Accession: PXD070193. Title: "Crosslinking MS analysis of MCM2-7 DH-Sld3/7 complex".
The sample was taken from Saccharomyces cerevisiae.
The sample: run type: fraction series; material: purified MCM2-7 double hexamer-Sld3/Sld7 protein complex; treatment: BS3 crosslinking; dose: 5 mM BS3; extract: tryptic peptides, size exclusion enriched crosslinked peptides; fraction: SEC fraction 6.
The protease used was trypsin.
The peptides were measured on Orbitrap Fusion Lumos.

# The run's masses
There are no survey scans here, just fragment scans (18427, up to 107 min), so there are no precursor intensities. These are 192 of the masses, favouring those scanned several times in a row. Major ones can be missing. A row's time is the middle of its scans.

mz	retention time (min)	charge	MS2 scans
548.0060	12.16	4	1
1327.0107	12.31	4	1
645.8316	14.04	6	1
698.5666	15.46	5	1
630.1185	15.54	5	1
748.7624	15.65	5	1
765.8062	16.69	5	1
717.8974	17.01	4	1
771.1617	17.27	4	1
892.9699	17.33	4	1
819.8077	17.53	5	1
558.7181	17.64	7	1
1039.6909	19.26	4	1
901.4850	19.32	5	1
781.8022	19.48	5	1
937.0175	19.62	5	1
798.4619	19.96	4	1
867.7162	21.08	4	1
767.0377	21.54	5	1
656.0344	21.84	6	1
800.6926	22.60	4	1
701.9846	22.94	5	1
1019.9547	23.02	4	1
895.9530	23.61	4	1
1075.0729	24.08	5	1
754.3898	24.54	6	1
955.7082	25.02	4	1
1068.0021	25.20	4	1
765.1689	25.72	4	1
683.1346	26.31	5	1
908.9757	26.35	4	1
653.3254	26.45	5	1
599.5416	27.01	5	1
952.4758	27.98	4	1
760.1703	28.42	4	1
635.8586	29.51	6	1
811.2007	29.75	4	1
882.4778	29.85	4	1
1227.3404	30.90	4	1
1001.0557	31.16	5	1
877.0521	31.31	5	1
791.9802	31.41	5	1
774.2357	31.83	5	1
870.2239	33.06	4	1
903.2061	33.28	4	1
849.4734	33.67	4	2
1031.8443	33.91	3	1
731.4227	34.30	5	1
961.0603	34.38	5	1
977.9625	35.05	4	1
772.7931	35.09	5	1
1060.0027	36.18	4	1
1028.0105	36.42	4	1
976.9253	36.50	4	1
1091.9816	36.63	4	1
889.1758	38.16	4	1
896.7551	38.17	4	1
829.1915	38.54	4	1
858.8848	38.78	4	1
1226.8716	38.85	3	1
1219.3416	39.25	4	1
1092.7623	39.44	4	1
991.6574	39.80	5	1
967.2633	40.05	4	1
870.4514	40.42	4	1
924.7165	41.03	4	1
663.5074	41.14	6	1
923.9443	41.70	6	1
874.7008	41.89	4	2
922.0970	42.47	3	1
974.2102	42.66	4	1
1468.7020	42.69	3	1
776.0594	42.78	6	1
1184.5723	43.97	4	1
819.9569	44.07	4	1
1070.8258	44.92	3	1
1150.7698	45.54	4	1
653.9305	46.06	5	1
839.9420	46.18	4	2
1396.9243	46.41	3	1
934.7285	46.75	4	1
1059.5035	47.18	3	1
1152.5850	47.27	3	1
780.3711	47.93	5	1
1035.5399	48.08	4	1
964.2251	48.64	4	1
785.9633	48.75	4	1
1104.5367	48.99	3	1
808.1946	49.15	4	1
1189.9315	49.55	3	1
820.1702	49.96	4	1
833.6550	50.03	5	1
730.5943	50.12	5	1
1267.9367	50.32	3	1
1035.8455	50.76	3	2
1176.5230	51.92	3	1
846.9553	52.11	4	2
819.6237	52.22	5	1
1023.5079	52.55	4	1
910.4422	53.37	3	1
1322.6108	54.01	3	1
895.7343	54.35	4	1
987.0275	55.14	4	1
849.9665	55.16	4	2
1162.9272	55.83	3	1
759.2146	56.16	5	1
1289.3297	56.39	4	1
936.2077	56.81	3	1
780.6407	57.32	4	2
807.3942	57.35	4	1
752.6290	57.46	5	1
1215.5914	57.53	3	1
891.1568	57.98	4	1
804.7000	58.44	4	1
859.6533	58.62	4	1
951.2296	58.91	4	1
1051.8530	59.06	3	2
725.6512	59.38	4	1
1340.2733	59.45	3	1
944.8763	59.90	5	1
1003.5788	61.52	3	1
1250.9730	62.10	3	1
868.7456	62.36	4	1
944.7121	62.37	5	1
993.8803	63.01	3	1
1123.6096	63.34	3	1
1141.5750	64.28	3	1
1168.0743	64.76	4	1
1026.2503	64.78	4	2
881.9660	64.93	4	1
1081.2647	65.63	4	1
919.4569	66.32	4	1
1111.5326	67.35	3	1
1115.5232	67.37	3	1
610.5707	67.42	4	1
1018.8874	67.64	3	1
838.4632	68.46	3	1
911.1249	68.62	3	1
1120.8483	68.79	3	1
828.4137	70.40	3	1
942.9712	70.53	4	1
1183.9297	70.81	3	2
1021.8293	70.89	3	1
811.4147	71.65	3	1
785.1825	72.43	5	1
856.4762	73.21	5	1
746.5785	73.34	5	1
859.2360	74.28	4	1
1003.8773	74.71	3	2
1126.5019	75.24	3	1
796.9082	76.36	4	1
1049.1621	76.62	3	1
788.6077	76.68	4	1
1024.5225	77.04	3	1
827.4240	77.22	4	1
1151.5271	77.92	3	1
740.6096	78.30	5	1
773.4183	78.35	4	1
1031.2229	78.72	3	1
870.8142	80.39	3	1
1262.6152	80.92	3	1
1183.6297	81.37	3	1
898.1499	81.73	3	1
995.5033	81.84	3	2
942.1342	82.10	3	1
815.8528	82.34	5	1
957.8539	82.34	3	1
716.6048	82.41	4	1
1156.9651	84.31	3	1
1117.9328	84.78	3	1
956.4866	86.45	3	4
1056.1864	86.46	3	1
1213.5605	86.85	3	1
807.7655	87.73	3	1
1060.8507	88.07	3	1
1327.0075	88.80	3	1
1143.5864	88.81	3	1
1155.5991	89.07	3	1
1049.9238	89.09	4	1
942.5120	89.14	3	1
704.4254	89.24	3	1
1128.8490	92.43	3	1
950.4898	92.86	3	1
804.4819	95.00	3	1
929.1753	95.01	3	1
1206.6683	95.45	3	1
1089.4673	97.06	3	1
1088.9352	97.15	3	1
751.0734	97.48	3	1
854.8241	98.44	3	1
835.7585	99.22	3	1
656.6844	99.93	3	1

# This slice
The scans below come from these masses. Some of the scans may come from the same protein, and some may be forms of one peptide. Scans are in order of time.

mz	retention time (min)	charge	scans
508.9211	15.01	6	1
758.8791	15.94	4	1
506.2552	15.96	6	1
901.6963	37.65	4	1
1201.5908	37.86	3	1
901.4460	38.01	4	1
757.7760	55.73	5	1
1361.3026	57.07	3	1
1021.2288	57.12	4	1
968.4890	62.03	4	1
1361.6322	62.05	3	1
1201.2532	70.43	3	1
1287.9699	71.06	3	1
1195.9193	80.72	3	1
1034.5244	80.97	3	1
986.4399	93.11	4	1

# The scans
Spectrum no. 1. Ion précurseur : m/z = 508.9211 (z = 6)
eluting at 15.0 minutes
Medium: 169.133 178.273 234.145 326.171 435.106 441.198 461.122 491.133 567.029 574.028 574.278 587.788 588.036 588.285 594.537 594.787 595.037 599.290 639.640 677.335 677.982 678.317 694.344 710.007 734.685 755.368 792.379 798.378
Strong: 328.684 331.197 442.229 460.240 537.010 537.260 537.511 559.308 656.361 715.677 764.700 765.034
Peak labels:
234.15,y(2) +SK
331.20,y(3) +P
460.24,y(4) +E
559.31,y(5) +V
656.36,y(6) +P
328.68,y(6) 2+
599.29,b(10) 2+
639.64,b(16) 3+
677.34,b(17) 3+ +L
715.68,b(18) 3+ +D
764.70,b(19) 3+ +F
798.38,b(20) 3+ +T
442.23,y(4)-H2O
326.17,PDL internal
441.20,PDLD internal
765.03,b(19) 3+ M+1
Possible sequences:
1. LAEHVTYVHM[Oxidation]HNKQPDLDFTPVEPSK (90%)
Protein: DNA replication licensing factor MCM7 (MCM7, P38132)

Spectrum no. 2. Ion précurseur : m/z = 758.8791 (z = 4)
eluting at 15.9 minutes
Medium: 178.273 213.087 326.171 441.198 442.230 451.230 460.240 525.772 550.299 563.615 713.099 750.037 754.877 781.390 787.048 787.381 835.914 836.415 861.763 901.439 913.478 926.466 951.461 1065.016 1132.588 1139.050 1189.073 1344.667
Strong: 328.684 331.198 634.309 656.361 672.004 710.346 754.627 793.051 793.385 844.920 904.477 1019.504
Against scan 1, the neutral mass is about 16.00 Da lighter. Recurring here: that scan's y(3), y(4), y(6) and y(6) 2+. Moved by the same mass, divided by the ion's charge: scan 1's b(16) 3+ to 634.31, b(17) 3+ to 672.00, b(18) 3+ to 710.35, b(20) 3+ to 793.05.
Peak labels:
331.20,y(3) +PSK
460.24,y(4) +E
656.36,y(6) +PV
328.68,y(6) 2+
904.48,y(8) +FT
1019.50,y(9) +D
1132.59,y(10) +L
1344.67,y(12) +PD
926.47,y(16) 2+
451.23,b(4)
550.30,b(5) +V
913.48,b(8) +TYV
525.77,b(9) 2+ +H
844.92,b(14) 2+
563.62,b(14) 3+
634.31,b(16) 3+ +PD
672.00,b(17) 3+ +L
1065.02,b(18) 2+ +D
710.35,b(18) 3+
1189.07,b(20) 2+ +FT
793.05,b(20) 3+
901.44,b(23) 3+ +PVE
442.23,y(4)-H2O
835.91,b(14)-H2O 2+
754.63,parent-NH3 4+
213.09,PD internal
326.17,PDL internal
441.20,PDLD internal
754.88,parent-NH3 4+ M+1
793.39,b(20) 3+ M+1
836.42,b(14)-H2O 2+ M+1
Possible sequences:
1. LAEHVTYVHMHNKQPDLDFTPVEPSK (99%)
Protein: DNA replication licensing factor MCM7 (MCM7, P38132)

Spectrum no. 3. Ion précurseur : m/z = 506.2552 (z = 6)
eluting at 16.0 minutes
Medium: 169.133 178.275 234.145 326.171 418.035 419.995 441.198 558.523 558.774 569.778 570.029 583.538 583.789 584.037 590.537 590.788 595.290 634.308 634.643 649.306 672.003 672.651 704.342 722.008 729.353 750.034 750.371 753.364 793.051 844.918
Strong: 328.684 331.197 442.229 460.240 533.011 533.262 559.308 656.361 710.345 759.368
The same neutral mass as scan 2, in a different charge state and at about the same time. Shared peaks include scan 2's b(16) 3+, b(17) 3+, b(18) 3+, b(20) 3+, y(3), y(4), y(6) and y(6) 2+.
Peak labels:
234.15,y(2) +SK
331.20,y(3) +P
460.24,y(4) +E
559.31,y(5) +V
656.36,y(6) +P
328.68,y(6) 2+
844.92,b(14) 2+
634.31,b(16) 3+ +PD
672.00,b(17) 3+ +L
710.35,b(18) 3+ +D
759.37,b(19) 3+ +F
793.05,b(20) 3+ +T
442.23,y(4)-H2O
326.17,PDL internal
441.20,PDLD internal
634.64,b(16) 3+ M+1
Possible sequences:
1. LAEHVTYVHMHNKQPDLDFTPVEPSK (90%)
Protein: DNA replication licensing factor MCM7 (MCM7, P38132)

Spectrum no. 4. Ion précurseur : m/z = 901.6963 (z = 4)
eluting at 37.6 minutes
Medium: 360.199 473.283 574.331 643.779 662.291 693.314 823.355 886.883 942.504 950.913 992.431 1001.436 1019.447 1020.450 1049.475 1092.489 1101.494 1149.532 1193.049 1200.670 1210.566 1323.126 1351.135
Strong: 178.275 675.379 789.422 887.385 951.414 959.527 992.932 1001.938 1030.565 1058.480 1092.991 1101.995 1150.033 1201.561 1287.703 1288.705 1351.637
Peak labels:
360.20,y(3) +NAR
473.28,y(4) +L
574.33,y(5) +T
675.38,y(6) +T
789.42,y(7) +N
959.53,y(9) +GI
1030.57,y(10) +A
1200.67,y(11) +K[Acetyl]
1287.70,y(12) +S
1019.45,b(9)
886.88,b(15) 2+
950.91,b(16) 2+ +Q
1001.44,b(17) 2+ +T
1101.49,b(19) 2+ +IS
1201.56,b(21) 2+ +IS
942.50,y(9)-NH3
992.43,b(17)-H2O 2+
992.93,b(17)-NH3 2+
1049.48,b(18)-NH3 2+
1092.49,b(19)-H2O 2+
1092.99,b(19)-NH3 2+
1149.53,b(20)-NH3 2+
1193.05,b(21)-NH3 2+
887.39,b(15) 2+ M+1
951.41,b(16) 2+ M+1
1001.94,b(17) 2+ M+1
1020.45,b(9) M+1
1102.00,b(19) 2+ M+1
1150.03,b(20)-NH3 2+ M+1
1288.71,y(12) M+1
Possible sequences:
1. MDESDRTAIHEVMEQQTISISK[Acetyl]AGINTTLNAR selected as M+2 (90%)
Protein: DNA replication licensing factor MCM7 (MCM7, P38132)

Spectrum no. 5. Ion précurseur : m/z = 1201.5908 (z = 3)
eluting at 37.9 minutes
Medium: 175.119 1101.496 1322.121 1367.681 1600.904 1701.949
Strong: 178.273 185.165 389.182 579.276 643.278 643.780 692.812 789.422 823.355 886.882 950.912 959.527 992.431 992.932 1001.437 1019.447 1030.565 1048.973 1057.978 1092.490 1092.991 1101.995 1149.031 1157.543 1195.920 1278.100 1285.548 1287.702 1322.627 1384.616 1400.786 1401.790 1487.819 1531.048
Peak labels:
175.12,y(1) +R
789.42,y(7)
959.53,y(9) +GI
1030.57,y(10) +A
1287.70,y(12) +SK[Acetyl]
1400.79,y(13) +I
1487.82,y(14) +S
1600.90,y(15) +I
1701.95,y(16) +T
1019.45,b(9)
1285.55,b(11) +HE
643.28,b(11) 2+
1384.62,b(12) +V
692.81,b(12) 2+
886.88,b(15) 2+ +MEQ
950.91,b(16) 2+ +Q
1001.44,b(17) 2+ +T
1057.98,b(18) 2+ +I
1101.50,b(19) 2+ +S
1322.12,b(23) 2+
992.43,b(17)-H2O 2+
992.93,b(17)-NH3 2+
1048.97,b(18)-H2O 2+
1092.49,b(19)-H2O 2+
1092.99,b(19)-NH3 2+
1149.03,b(20)-H2O 2+
1278.10,b(22)-NH3 2+
643.78,b(11) 2+ M+1
1102.00,b(19) 2+ M+1
1322.63,b(23) 2+ M+1
1401.79,y(13) M+1
Possible sequences:
1. MDESDRTAIHEVMEQQTISISK[Acetyl]AGINTTLNAR selected as M+1 (90%)
Protein: DNA replication licensing factor MCM7 (MCM7, P38132)

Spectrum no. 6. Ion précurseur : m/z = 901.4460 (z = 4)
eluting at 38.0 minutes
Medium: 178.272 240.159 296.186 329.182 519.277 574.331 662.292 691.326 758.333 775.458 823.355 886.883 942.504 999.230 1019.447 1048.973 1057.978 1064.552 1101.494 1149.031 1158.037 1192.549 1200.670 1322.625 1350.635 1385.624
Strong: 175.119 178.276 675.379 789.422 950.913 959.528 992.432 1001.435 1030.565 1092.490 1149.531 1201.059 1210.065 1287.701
Peak labels:
175.12,y(1) +R
574.33,y(5)
675.38,y(6) +T
789.42,y(7) +N
959.53,y(9) +GI
1030.57,y(10) +A
1200.67,y(11) +K[Acetyl]
1287.70,y(12) +S
1019.45,b(9)
758.33,b(13) 2+
886.88,b(15) 2+ +EQ
950.91,b(16) 2+ +Q
1001.44,b(17) 2+ +T
1057.98,b(18) 2+ +I
1101.49,b(19) 2+ +S
1158.04,b(20) 2+ +I
1350.64,b(24) 2+
942.50,y(9)-NH3
992.43,b(17)-H2O 2+
1048.97,b(18)-H2O 2+
1092.49,b(19)-H2O 2+
1149.03,b(20)-H2O 2+
1149.53,b(20)-NH3 2+
1192.55,b(21)-H2O 2+
329.18,SK[Acetyl]A internal
Possible sequences:
1. MDESDRTAIHEVMEQQTISISK[Acetyl]AGINTTLNAR selected as M+1 (99%)
Protein: DNA replication licensing factor MCM7 (MCM7, P38132)

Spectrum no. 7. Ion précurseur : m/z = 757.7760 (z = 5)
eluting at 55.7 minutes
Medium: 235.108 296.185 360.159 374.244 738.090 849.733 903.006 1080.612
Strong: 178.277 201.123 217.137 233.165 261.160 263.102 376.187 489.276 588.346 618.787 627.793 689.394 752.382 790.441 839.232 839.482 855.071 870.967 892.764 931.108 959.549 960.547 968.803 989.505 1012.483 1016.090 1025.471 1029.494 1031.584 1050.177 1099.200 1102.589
Peak labels:
1029.49,y(8)
855.07,y(21) 3+
892.76,y(22) 3+ +I
931.11,y(23) 3+ +D
968.80,y(24) 3+ +L
1012.48,y(25) 3+ +M
1050.18,y(26) 3+ +L
1099.20,y(27) 3+ +F
263.10,b(2) +FD
376.19,b(3) +I
235.11,a(2)
201.12,VT internal
233.17,LF-CO internal
261.16,LF internal
360.16,MLD internal
374.24,ILF internal
Possible sequences:
1. FDILFLMLDIPSRDDDEK[Acetyl]LAEHVTYVHMHNK selected as M+1 (90%)
Protein: DNA replication licensing factor MCM7 (MCM7, P38132)

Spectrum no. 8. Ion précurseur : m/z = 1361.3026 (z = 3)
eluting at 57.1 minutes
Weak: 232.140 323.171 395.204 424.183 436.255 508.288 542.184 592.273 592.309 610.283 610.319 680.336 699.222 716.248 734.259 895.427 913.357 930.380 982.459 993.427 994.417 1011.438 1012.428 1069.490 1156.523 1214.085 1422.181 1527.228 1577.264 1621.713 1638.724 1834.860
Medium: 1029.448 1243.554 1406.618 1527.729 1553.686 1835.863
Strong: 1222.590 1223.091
Peak labels:
232.14,y(2) +GR
395.20,y(3) +Y
508.29,y(4) +I
680.34,y(6) +GD
895.43,y(8) +SQ
982.46,y(9) +S
1069.49,y(10) +S
1156.52,y(11) +S
1243.55,y(12) +S
1406.62,y(13) +Y
1553.69,y(14) +F
1834.86,y(17) +PAL
1222.59,y(23) 2+
1527.23,y(29) 2+
734.26,b(7)
930.38,b(9) +PV
1029.45,b(10) +V
1638.72,b(16)
1214.09,y(23)-NH3 2+
542.18,b(5)-H2O
716.25,b(7)-H2O
913.36,b(9)-NH3
1011.44,b(10)-H2O
1012.43,b(10)-NH3
323.17,PPQ internal
424.18,PNPD internal
436.26,PPQL internal
592.31,PALFY internal
610.28,PNPDSV internal
610.32,PPQLSS internal
1223.09,y(23) 2+ M+1
1527.73,y(29) 2+ M+1
1835.86,y(17) M+1
Possible sequences:
1. EDNNSSSPVVPNPDSVPPQLSSPALFYSSSSSQGDIYGR (90%)
Protein: DNA replication licensing factor MCM4 (MCM4, P30665)

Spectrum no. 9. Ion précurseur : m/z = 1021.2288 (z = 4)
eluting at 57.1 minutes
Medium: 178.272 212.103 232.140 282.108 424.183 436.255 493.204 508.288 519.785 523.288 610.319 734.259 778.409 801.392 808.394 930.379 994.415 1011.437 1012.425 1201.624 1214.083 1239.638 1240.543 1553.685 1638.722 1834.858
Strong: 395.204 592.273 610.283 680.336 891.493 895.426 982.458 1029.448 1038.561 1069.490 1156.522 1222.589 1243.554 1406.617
Same neutral mass as scan 8, in a different charge state and at about the same time. Recurring here: that scan's y(9), y(10), y(11), y(12), y(13), y(14), y(17) and y(23) 2+.
Peak labels:
232.14,y(2) +GR
395.20,y(3) +Y
508.29,y(4) +I
680.34,y(6) +GD
808.39,y(7) +Q
895.43,y(8) +S
982.46,y(9) +S
1069.49,y(10) +S
1156.52,y(11) +S
1243.55,y(12) +S
1406.62,y(13) +Y
1553.69,y(14) +F
1834.86,y(17) +PAL
1222.59,y(23) 2+
734.26,b(7)
930.38,b(9) +PV
1029.45,b(10) +V
1240.54,b(12) +PN
1638.72,b(16)
1214.08,y(23)-NH3 2+
1011.44,b(10)-H2O
1012.43,b(10)-NH3
212.10,PN internal
424.18,PNPD internal
436.26,PPQL internal
523.29,PPQLS internal
610.28,PNPDSV internal
610.32,PPQLSS internal
Possible sequences:
1. EDNNSSSPVVPNPDSVPPQLSSPALFYSSSSSQGDIYGR (90%)
Protein: DNA replication licensing factor MCM4 (MCM4, P30665)

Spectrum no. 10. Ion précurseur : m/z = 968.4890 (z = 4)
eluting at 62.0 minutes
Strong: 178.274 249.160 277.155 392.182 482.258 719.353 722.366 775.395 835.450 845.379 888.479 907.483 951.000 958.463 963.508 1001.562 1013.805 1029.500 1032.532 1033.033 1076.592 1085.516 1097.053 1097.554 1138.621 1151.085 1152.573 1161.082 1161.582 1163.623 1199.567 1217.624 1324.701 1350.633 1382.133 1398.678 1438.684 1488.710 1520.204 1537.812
Peak labels:
775.40,y(7)
888.48,y(8) +I
1001.56,y(9) +L
1138.62,y(10) +H
1324.70,y(11) +W
1537.81,y(13) +NV
907.48,y(15) 2+ +YL
951.00,y(16) 2+ +S
1032.53,y(17) 2+ +Y
1097.05,y(18) 2+ +E
1161.08,y(19) 2+ +Q
1217.62,y(20) 2+ +I
722.37,b(6)
835.45,b(7) +L
963.51,b(8) +Q
482.26,b(8) 2+
1076.59,b(9) +L
1163.62,b(10) +S
719.35,b(12) 2+ +NC[Carbamidomethyl]
1029.50,b(17) 2+
1152.57,y(19)-NH3 2+
249.16,YL-CO internal
277.16,YL internal
1033.03,y(17) 2+ M+1
1097.55,y(18) 2+ M+1
1161.58,y(19) 2+ M+1
Possible sequences:
1. LRGFTM[Oxidation]LQLSNC[Carbamidomethyl]IQEYSYLNVWHLINEGNTLK (99%)
Protein: DNA replication licensing factor MCM7 (MCM7, P38132)

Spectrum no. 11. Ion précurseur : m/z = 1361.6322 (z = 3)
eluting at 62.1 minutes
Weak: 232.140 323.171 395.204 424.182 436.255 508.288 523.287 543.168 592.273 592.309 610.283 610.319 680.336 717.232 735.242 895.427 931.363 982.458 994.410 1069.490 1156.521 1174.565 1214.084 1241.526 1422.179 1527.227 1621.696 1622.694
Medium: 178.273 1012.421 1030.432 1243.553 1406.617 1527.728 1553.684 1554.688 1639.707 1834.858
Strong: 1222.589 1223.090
Peak labels:
232.14,y(2) +GR
395.20,y(3) +Y
508.29,y(4) +I
680.34,y(6) +GD
895.43,y(8) +SQ
982.46,y(9) +S
1069.49,y(10) +S
1156.52,y(11) +S
1243.55,y(12) +S
1406.62,y(13) +Y
1553.68,y(14) +F
1834.86,y(17) +PAL
1222.59,y(23) 2+
1527.23,y(29) 2+
735.24,b(7)
931.36,b(9) +PV
1030.43,b(10) +V
1241.53,b(12) +PN
1639.71,b(16)
1214.08,y(23)-NH3 2+
543.17,b(5)-H2O
717.23,b(7)-H2O
1012.42,b(10)-H2O
1621.70,b(16)-H2O
1622.69,b(16)-NH3
323.17,PPQ internal
424.18,PNPD internal
436.26,PPQL internal
523.29,PPQLS internal
592.31,PALFY internal
610.28,PNPDSV internal
610.32,PPQLSS internal
1223.09,y(23) 2+ M+1
1527.73,y(29) 2+ M+1
1554.69,y(14) M+1
Possible sequences:
1. EDN[Deamidated]NSSSPVVPNPDSVPPQLSSPALFYSSSSSQGDIYGR (45%)
2. EDNN[Deamidated]SSSPVVPNPDSVPPQLSSPALFYSSSSSQGDIYGR (40%)
Protein: DNA replication licensing factor MCM4 (MCM4, P30665)

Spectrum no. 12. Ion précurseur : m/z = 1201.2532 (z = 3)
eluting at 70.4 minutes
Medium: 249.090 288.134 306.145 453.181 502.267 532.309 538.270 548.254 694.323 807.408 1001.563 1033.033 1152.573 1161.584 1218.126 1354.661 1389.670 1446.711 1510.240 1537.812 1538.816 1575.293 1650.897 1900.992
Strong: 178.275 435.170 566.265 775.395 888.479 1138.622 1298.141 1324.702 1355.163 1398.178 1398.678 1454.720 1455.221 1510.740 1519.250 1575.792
Relative to scan 10, this peptide measures about 269.19 Da lighter. The peaks in common include that scan's y(7), y(8), y(9), y(10), y(11) and y(13). Shifted by that mass: scan 10's b(6) to 453.18 (b(4) here), b(7) to 566.27 (b(5) here), b(8) to 694.32 (b(6) here), b(9) to 807.41 (b(7) here).
Peak labels:
532.31,y(5)
775.40,y(7) +NE
888.48,y(8) +I
1001.56,y(9) +L
1138.62,y(10) +H
1324.70,y(11) +W
1537.81,y(13) +NV
1650.90,y(14) +L
1900.99,y(16) +SY
1354.66,y(22) 2+
1398.18,y(23) 2+ +S
1454.72,y(24) 2+ +L
1575.29,y(26) 2+ +LQ
306.15,b(3) +GFT
453.18,b(4) +M[Oxidation]
566.27,b(5) +L
694.32,b(6) +Q
807.41,b(7) +L
1152.57,y(19)-NH3 2+
1389.67,y(23)-NH3 2+
1510.24,y(25)-NH3 2+
288.13,b(3)-H2O
435.17,b(4)-H2O
502.27,b(5)-CH4SO
548.25,b(5)-H2O
538.27,a(5)
249.09,TM[Oxidation] internal
1355.16,y(22) 2+ M+1
1398.68,y(23) 2+ M+1
1510.74,y(25)-NH3 2+ M+1
1538.82,y(13) M+1
1575.79,y(26) 2+ M+1
Possible sequences:
1. GFTM[Oxidation]LQLSNC[Carbamidomethyl]IQEYSYLNVWHLINEGNTLK (99%)
Protein: DNA replication licensing factor MCM7 (MCM7, P38132)

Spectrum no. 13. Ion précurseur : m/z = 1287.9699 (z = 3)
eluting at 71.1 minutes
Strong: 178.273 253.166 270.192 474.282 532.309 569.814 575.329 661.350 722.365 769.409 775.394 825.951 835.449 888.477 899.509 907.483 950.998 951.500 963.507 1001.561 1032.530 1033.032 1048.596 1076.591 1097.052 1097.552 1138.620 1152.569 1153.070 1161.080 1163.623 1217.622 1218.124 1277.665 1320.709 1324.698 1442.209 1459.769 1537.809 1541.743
Relative to scan 10, this peptide measures about 9.04 Da lighter. Recurring here: that scan's y(11), y(13), y(15) 2+, y(16) 2+, y(17) 2+, y(18) 2+, y(19) 2+ and y(20) 2+.
Peak labels:
532.31,y(5)
661.35,y(6) +E
775.39,y(7) +N
888.48,y(8) +I
1001.56,y(9) +L
1138.62,y(10) +H
569.81,y(10) 2+
1324.70,y(11) +W
1537.81,y(13) +NV
769.41,y(13) 2+
825.95,y(14) 2+ +L
907.48,y(15) 2+ +Y
951.00,y(16) 2+ +S
1032.53,y(17) 2+ +Y
1097.05,y(18) 2+ +E
1161.08,y(19) 2+ +Q
1217.62,y(20) 2+ +I
270.19,b(2) +LR
474.28,b(4) +GF
575.33,b(5) +T
722.37,b(6) +M[Oxidation]
835.45,b(7) +L
963.51,b(8) +Q
1076.59,b(9) +L
1163.62,b(10) +S
1277.67,b(11) +N
1541.74,b(13) +C[Trioxidation]I
1152.57,y(19)-NH3 2+
253.17,b(2)-NH3
899.51,b(8)-CH4SO
1048.60,a(9)
951.50,y(16) 2+ M+1
1033.03,y(17) 2+ M+1
1097.55,y(18) 2+ M+1
1153.07,y(19)-NH3 2+ M+1
1218.12,y(20) 2+ M+1
Possible sequences:
1. LRGFTM[Oxidation]LQLSNC[Trioxidation]IQEYSYLNVWHLINEGNTLK (90%)
Protein: DNA replication licensing factor MCM7 (MCM7, P38132)

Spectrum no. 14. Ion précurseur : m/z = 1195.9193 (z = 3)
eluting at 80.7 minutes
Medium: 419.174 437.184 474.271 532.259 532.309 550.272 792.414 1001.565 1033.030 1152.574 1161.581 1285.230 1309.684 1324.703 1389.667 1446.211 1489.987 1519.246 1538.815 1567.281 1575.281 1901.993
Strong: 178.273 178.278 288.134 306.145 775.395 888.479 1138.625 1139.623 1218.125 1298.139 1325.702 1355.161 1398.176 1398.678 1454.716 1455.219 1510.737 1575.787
Compared with scan 12, this peptide measures about 16.00 Da lighter. The peaks in common include scan 12's y(7), y(8), y(9), y(10), y(11), y(23) 2+, y(24) 2+ and y(26) 2+. Shifted by that mass: scan 12's b(4) to 437.18, b(5) to 550.27.
Peak labels:
532.31,y(5)
775.40,y(7) +NE
888.48,y(8) +I
1001.57,y(9) +L
1138.63,y(10) +H
1324.70,y(11) +W
1398.18,y(23) 2+
1454.72,y(24) 2+ +L
1575.28,y(26) 2+ +LQ
306.15,b(3) +GFT
437.18,b(4) +M
550.27,b(5) +L
1152.57,y(19)-NH3 2+
1389.67,y(23)-NH3 2+
1446.21,y(24)-NH3 2+
288.13,b(3)-H2O
419.17,b(4)-H2O
532.26,b(5)-H2O
1139.62,y(10) M+1
1325.70,y(11) M+1
1398.68,y(23) 2+ M+1
1455.22,y(24) 2+ M+1
1575.79,y(26) 2+ M+1
Possible sequences:
1. GFTMLQLSNC[Carbamidomethyl]IQEYSYLNVWHLINEGNTLK (90%)
Protein: DNA replication licensing factor MCM7 (MCM7, P38132)

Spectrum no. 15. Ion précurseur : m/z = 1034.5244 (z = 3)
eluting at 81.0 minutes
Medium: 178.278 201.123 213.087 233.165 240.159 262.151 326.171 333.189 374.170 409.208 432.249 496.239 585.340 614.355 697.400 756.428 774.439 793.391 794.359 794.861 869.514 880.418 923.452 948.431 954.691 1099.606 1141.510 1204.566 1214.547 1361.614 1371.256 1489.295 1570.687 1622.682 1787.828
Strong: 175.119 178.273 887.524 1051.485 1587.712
Peak labels:
175.12,y(1) +R
262.15,y(2) +S
333.19,y(3) +A
793.39,y(7)
880.42,y(8) +S
1051.49,y(10) +GN
1214.55,y(11) +Y
1361.61,y(12) +F
1587.71,y(14) +PE
794.36,y(14) 2+
1787.83,y(16) +SL
1570.69,y(14)-NH3
201.12,SI internal
213.09,PD internal
326.17,IPD internal
374.17,PEF internal
794.86,y(14) 2+ M+1
Possible sequences:
1. RFKSIAAIPDLTSLPEFYGNSSELMASR selected as M+1 (90%)
Protein: Origin recognition complex subunit 1 (ORC1, P54784)

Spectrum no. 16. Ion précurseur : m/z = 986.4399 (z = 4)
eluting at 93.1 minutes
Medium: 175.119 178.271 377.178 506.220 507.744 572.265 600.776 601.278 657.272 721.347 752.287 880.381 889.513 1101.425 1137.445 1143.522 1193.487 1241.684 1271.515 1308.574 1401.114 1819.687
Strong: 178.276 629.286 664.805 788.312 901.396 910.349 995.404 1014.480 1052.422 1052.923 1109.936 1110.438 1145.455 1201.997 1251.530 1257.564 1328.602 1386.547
Peak labels:
175.12,y(1) +R
377.18,y(3) +SD
506.22,y(4) +E
752.29,y(6) +MD
880.38,y(7) +K
995.40,y(8) +D
1271.52,y(10) +EF
1386.55,y(11) +D
1819.69,y(14) +C[Carbamidomethyl]C[Carbamidomethyl]I
910.35,y(14) 2+
1052.42,y(17) 2+ +NGI
1109.94,y(18) 2+ +D
1145.46,y(19) 2+ +A
1202.00,y(20) 2+ +L
1251.53,y(21) 2+ +V
657.27,b(6)
788.31,b(7) +M
901.40,b(8) +I
1014.48,b(9) +L
1143.52,b(10) +E
1257.56,b(12) +GG
1328.60,b(13) +A
1101.43,y(18)-NH3 2+
1193.49,y(20)-NH3 2+
1052.92,y(17) 2+ M+1
1110.44,y(18) 2+ M+1
Possible sequences:
1. PDVTDEMILEGGALVLADNGIC[Carbamidomethyl]C[Carbamidomethyl]IDEFDKMDESDR (40%)
2. DPVTDEMILEGGALVLADNGIC[Carbamidomethyl]C[Carbamidomethyl]IDEFDKMDESDR (35%)

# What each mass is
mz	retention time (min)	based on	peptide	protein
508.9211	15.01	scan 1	LAEHVTYVHM[Oxidation]HNKQPDLDFTPVEPSK	MCM7
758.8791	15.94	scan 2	LAEHVTYVHMHNKQPDLDFTPVEPSK	MCM7
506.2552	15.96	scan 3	LAEHVTYVHMHNKQPDLDFTPVEPSK	MCM7
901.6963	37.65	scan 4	MDESDRTAIHEVMEQQTISISK[Acetyl]AGINTTLNAR selected as M+2	MCM7
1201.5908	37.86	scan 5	MDESDRTAIHEVMEQQTISISK[Acetyl]AGINTTLNAR selected as M+1	MCM7
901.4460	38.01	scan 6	MDESDRTAIHEVMEQQTISISK[Acetyl]AGINTTLNAR selected as M+1	MCM7
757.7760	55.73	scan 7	FDILFLMLDIPSRDDDEK[Acetyl]LAEHVTYVHMHNK selected as M+1	MCM7
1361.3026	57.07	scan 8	EDNNSSSPVVPNPDSVPPQLSSPALFYSSSSSQGDIYGR	MCM4
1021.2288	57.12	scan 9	EDNNSSSPVVPNPDSVPPQLSSPALFYSSSSSQGDIYGR	MCM4
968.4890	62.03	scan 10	LRGFTM[Oxidation]LQLSNC[Carbamidomethyl]IQEYSYLNVWHLINEGNTLK	MCM7
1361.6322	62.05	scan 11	EDN[Deamidated]NSSSPVVPNPDSVPPQLSSPALFYSSSSSQGDIYGR (site uncertain)	MCM4
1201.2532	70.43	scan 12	GFTM[Oxidation]LQLSNC[Carbamidomethyl]IQEYSYLNVWHLINEGNTLK	MCM7
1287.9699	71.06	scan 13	LRGFTM[Oxidation]LQLSNC[Trioxidation]IQEYSYLNVWHLINEGNTLK	MCM7
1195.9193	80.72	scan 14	GFTMLQLSNC[Carbamidomethyl]IQEYSYLNVWHLINEGNTLK	MCM7
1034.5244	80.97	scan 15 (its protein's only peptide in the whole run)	RFKSIAAIPDLTSLPEFYGNSSELMASR selected as M+1	ORC1 (rests on one peptide)
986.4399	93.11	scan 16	PDVTDEMILEGGALVLADNGIC[Carbamidomethyl]C[Carbamidomethyl]IDEFDKMDESDR (only a guess)	-

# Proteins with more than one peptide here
- Scans 1, 2, 3, 4, 5, 6, 7, 10, 12, 13 and 14: 5 peptides of DNA replication licensing factor MCM7 (MCM7, P38132). These scans cover residues 529-560, 594-637 and 771-802 of its 845 residues.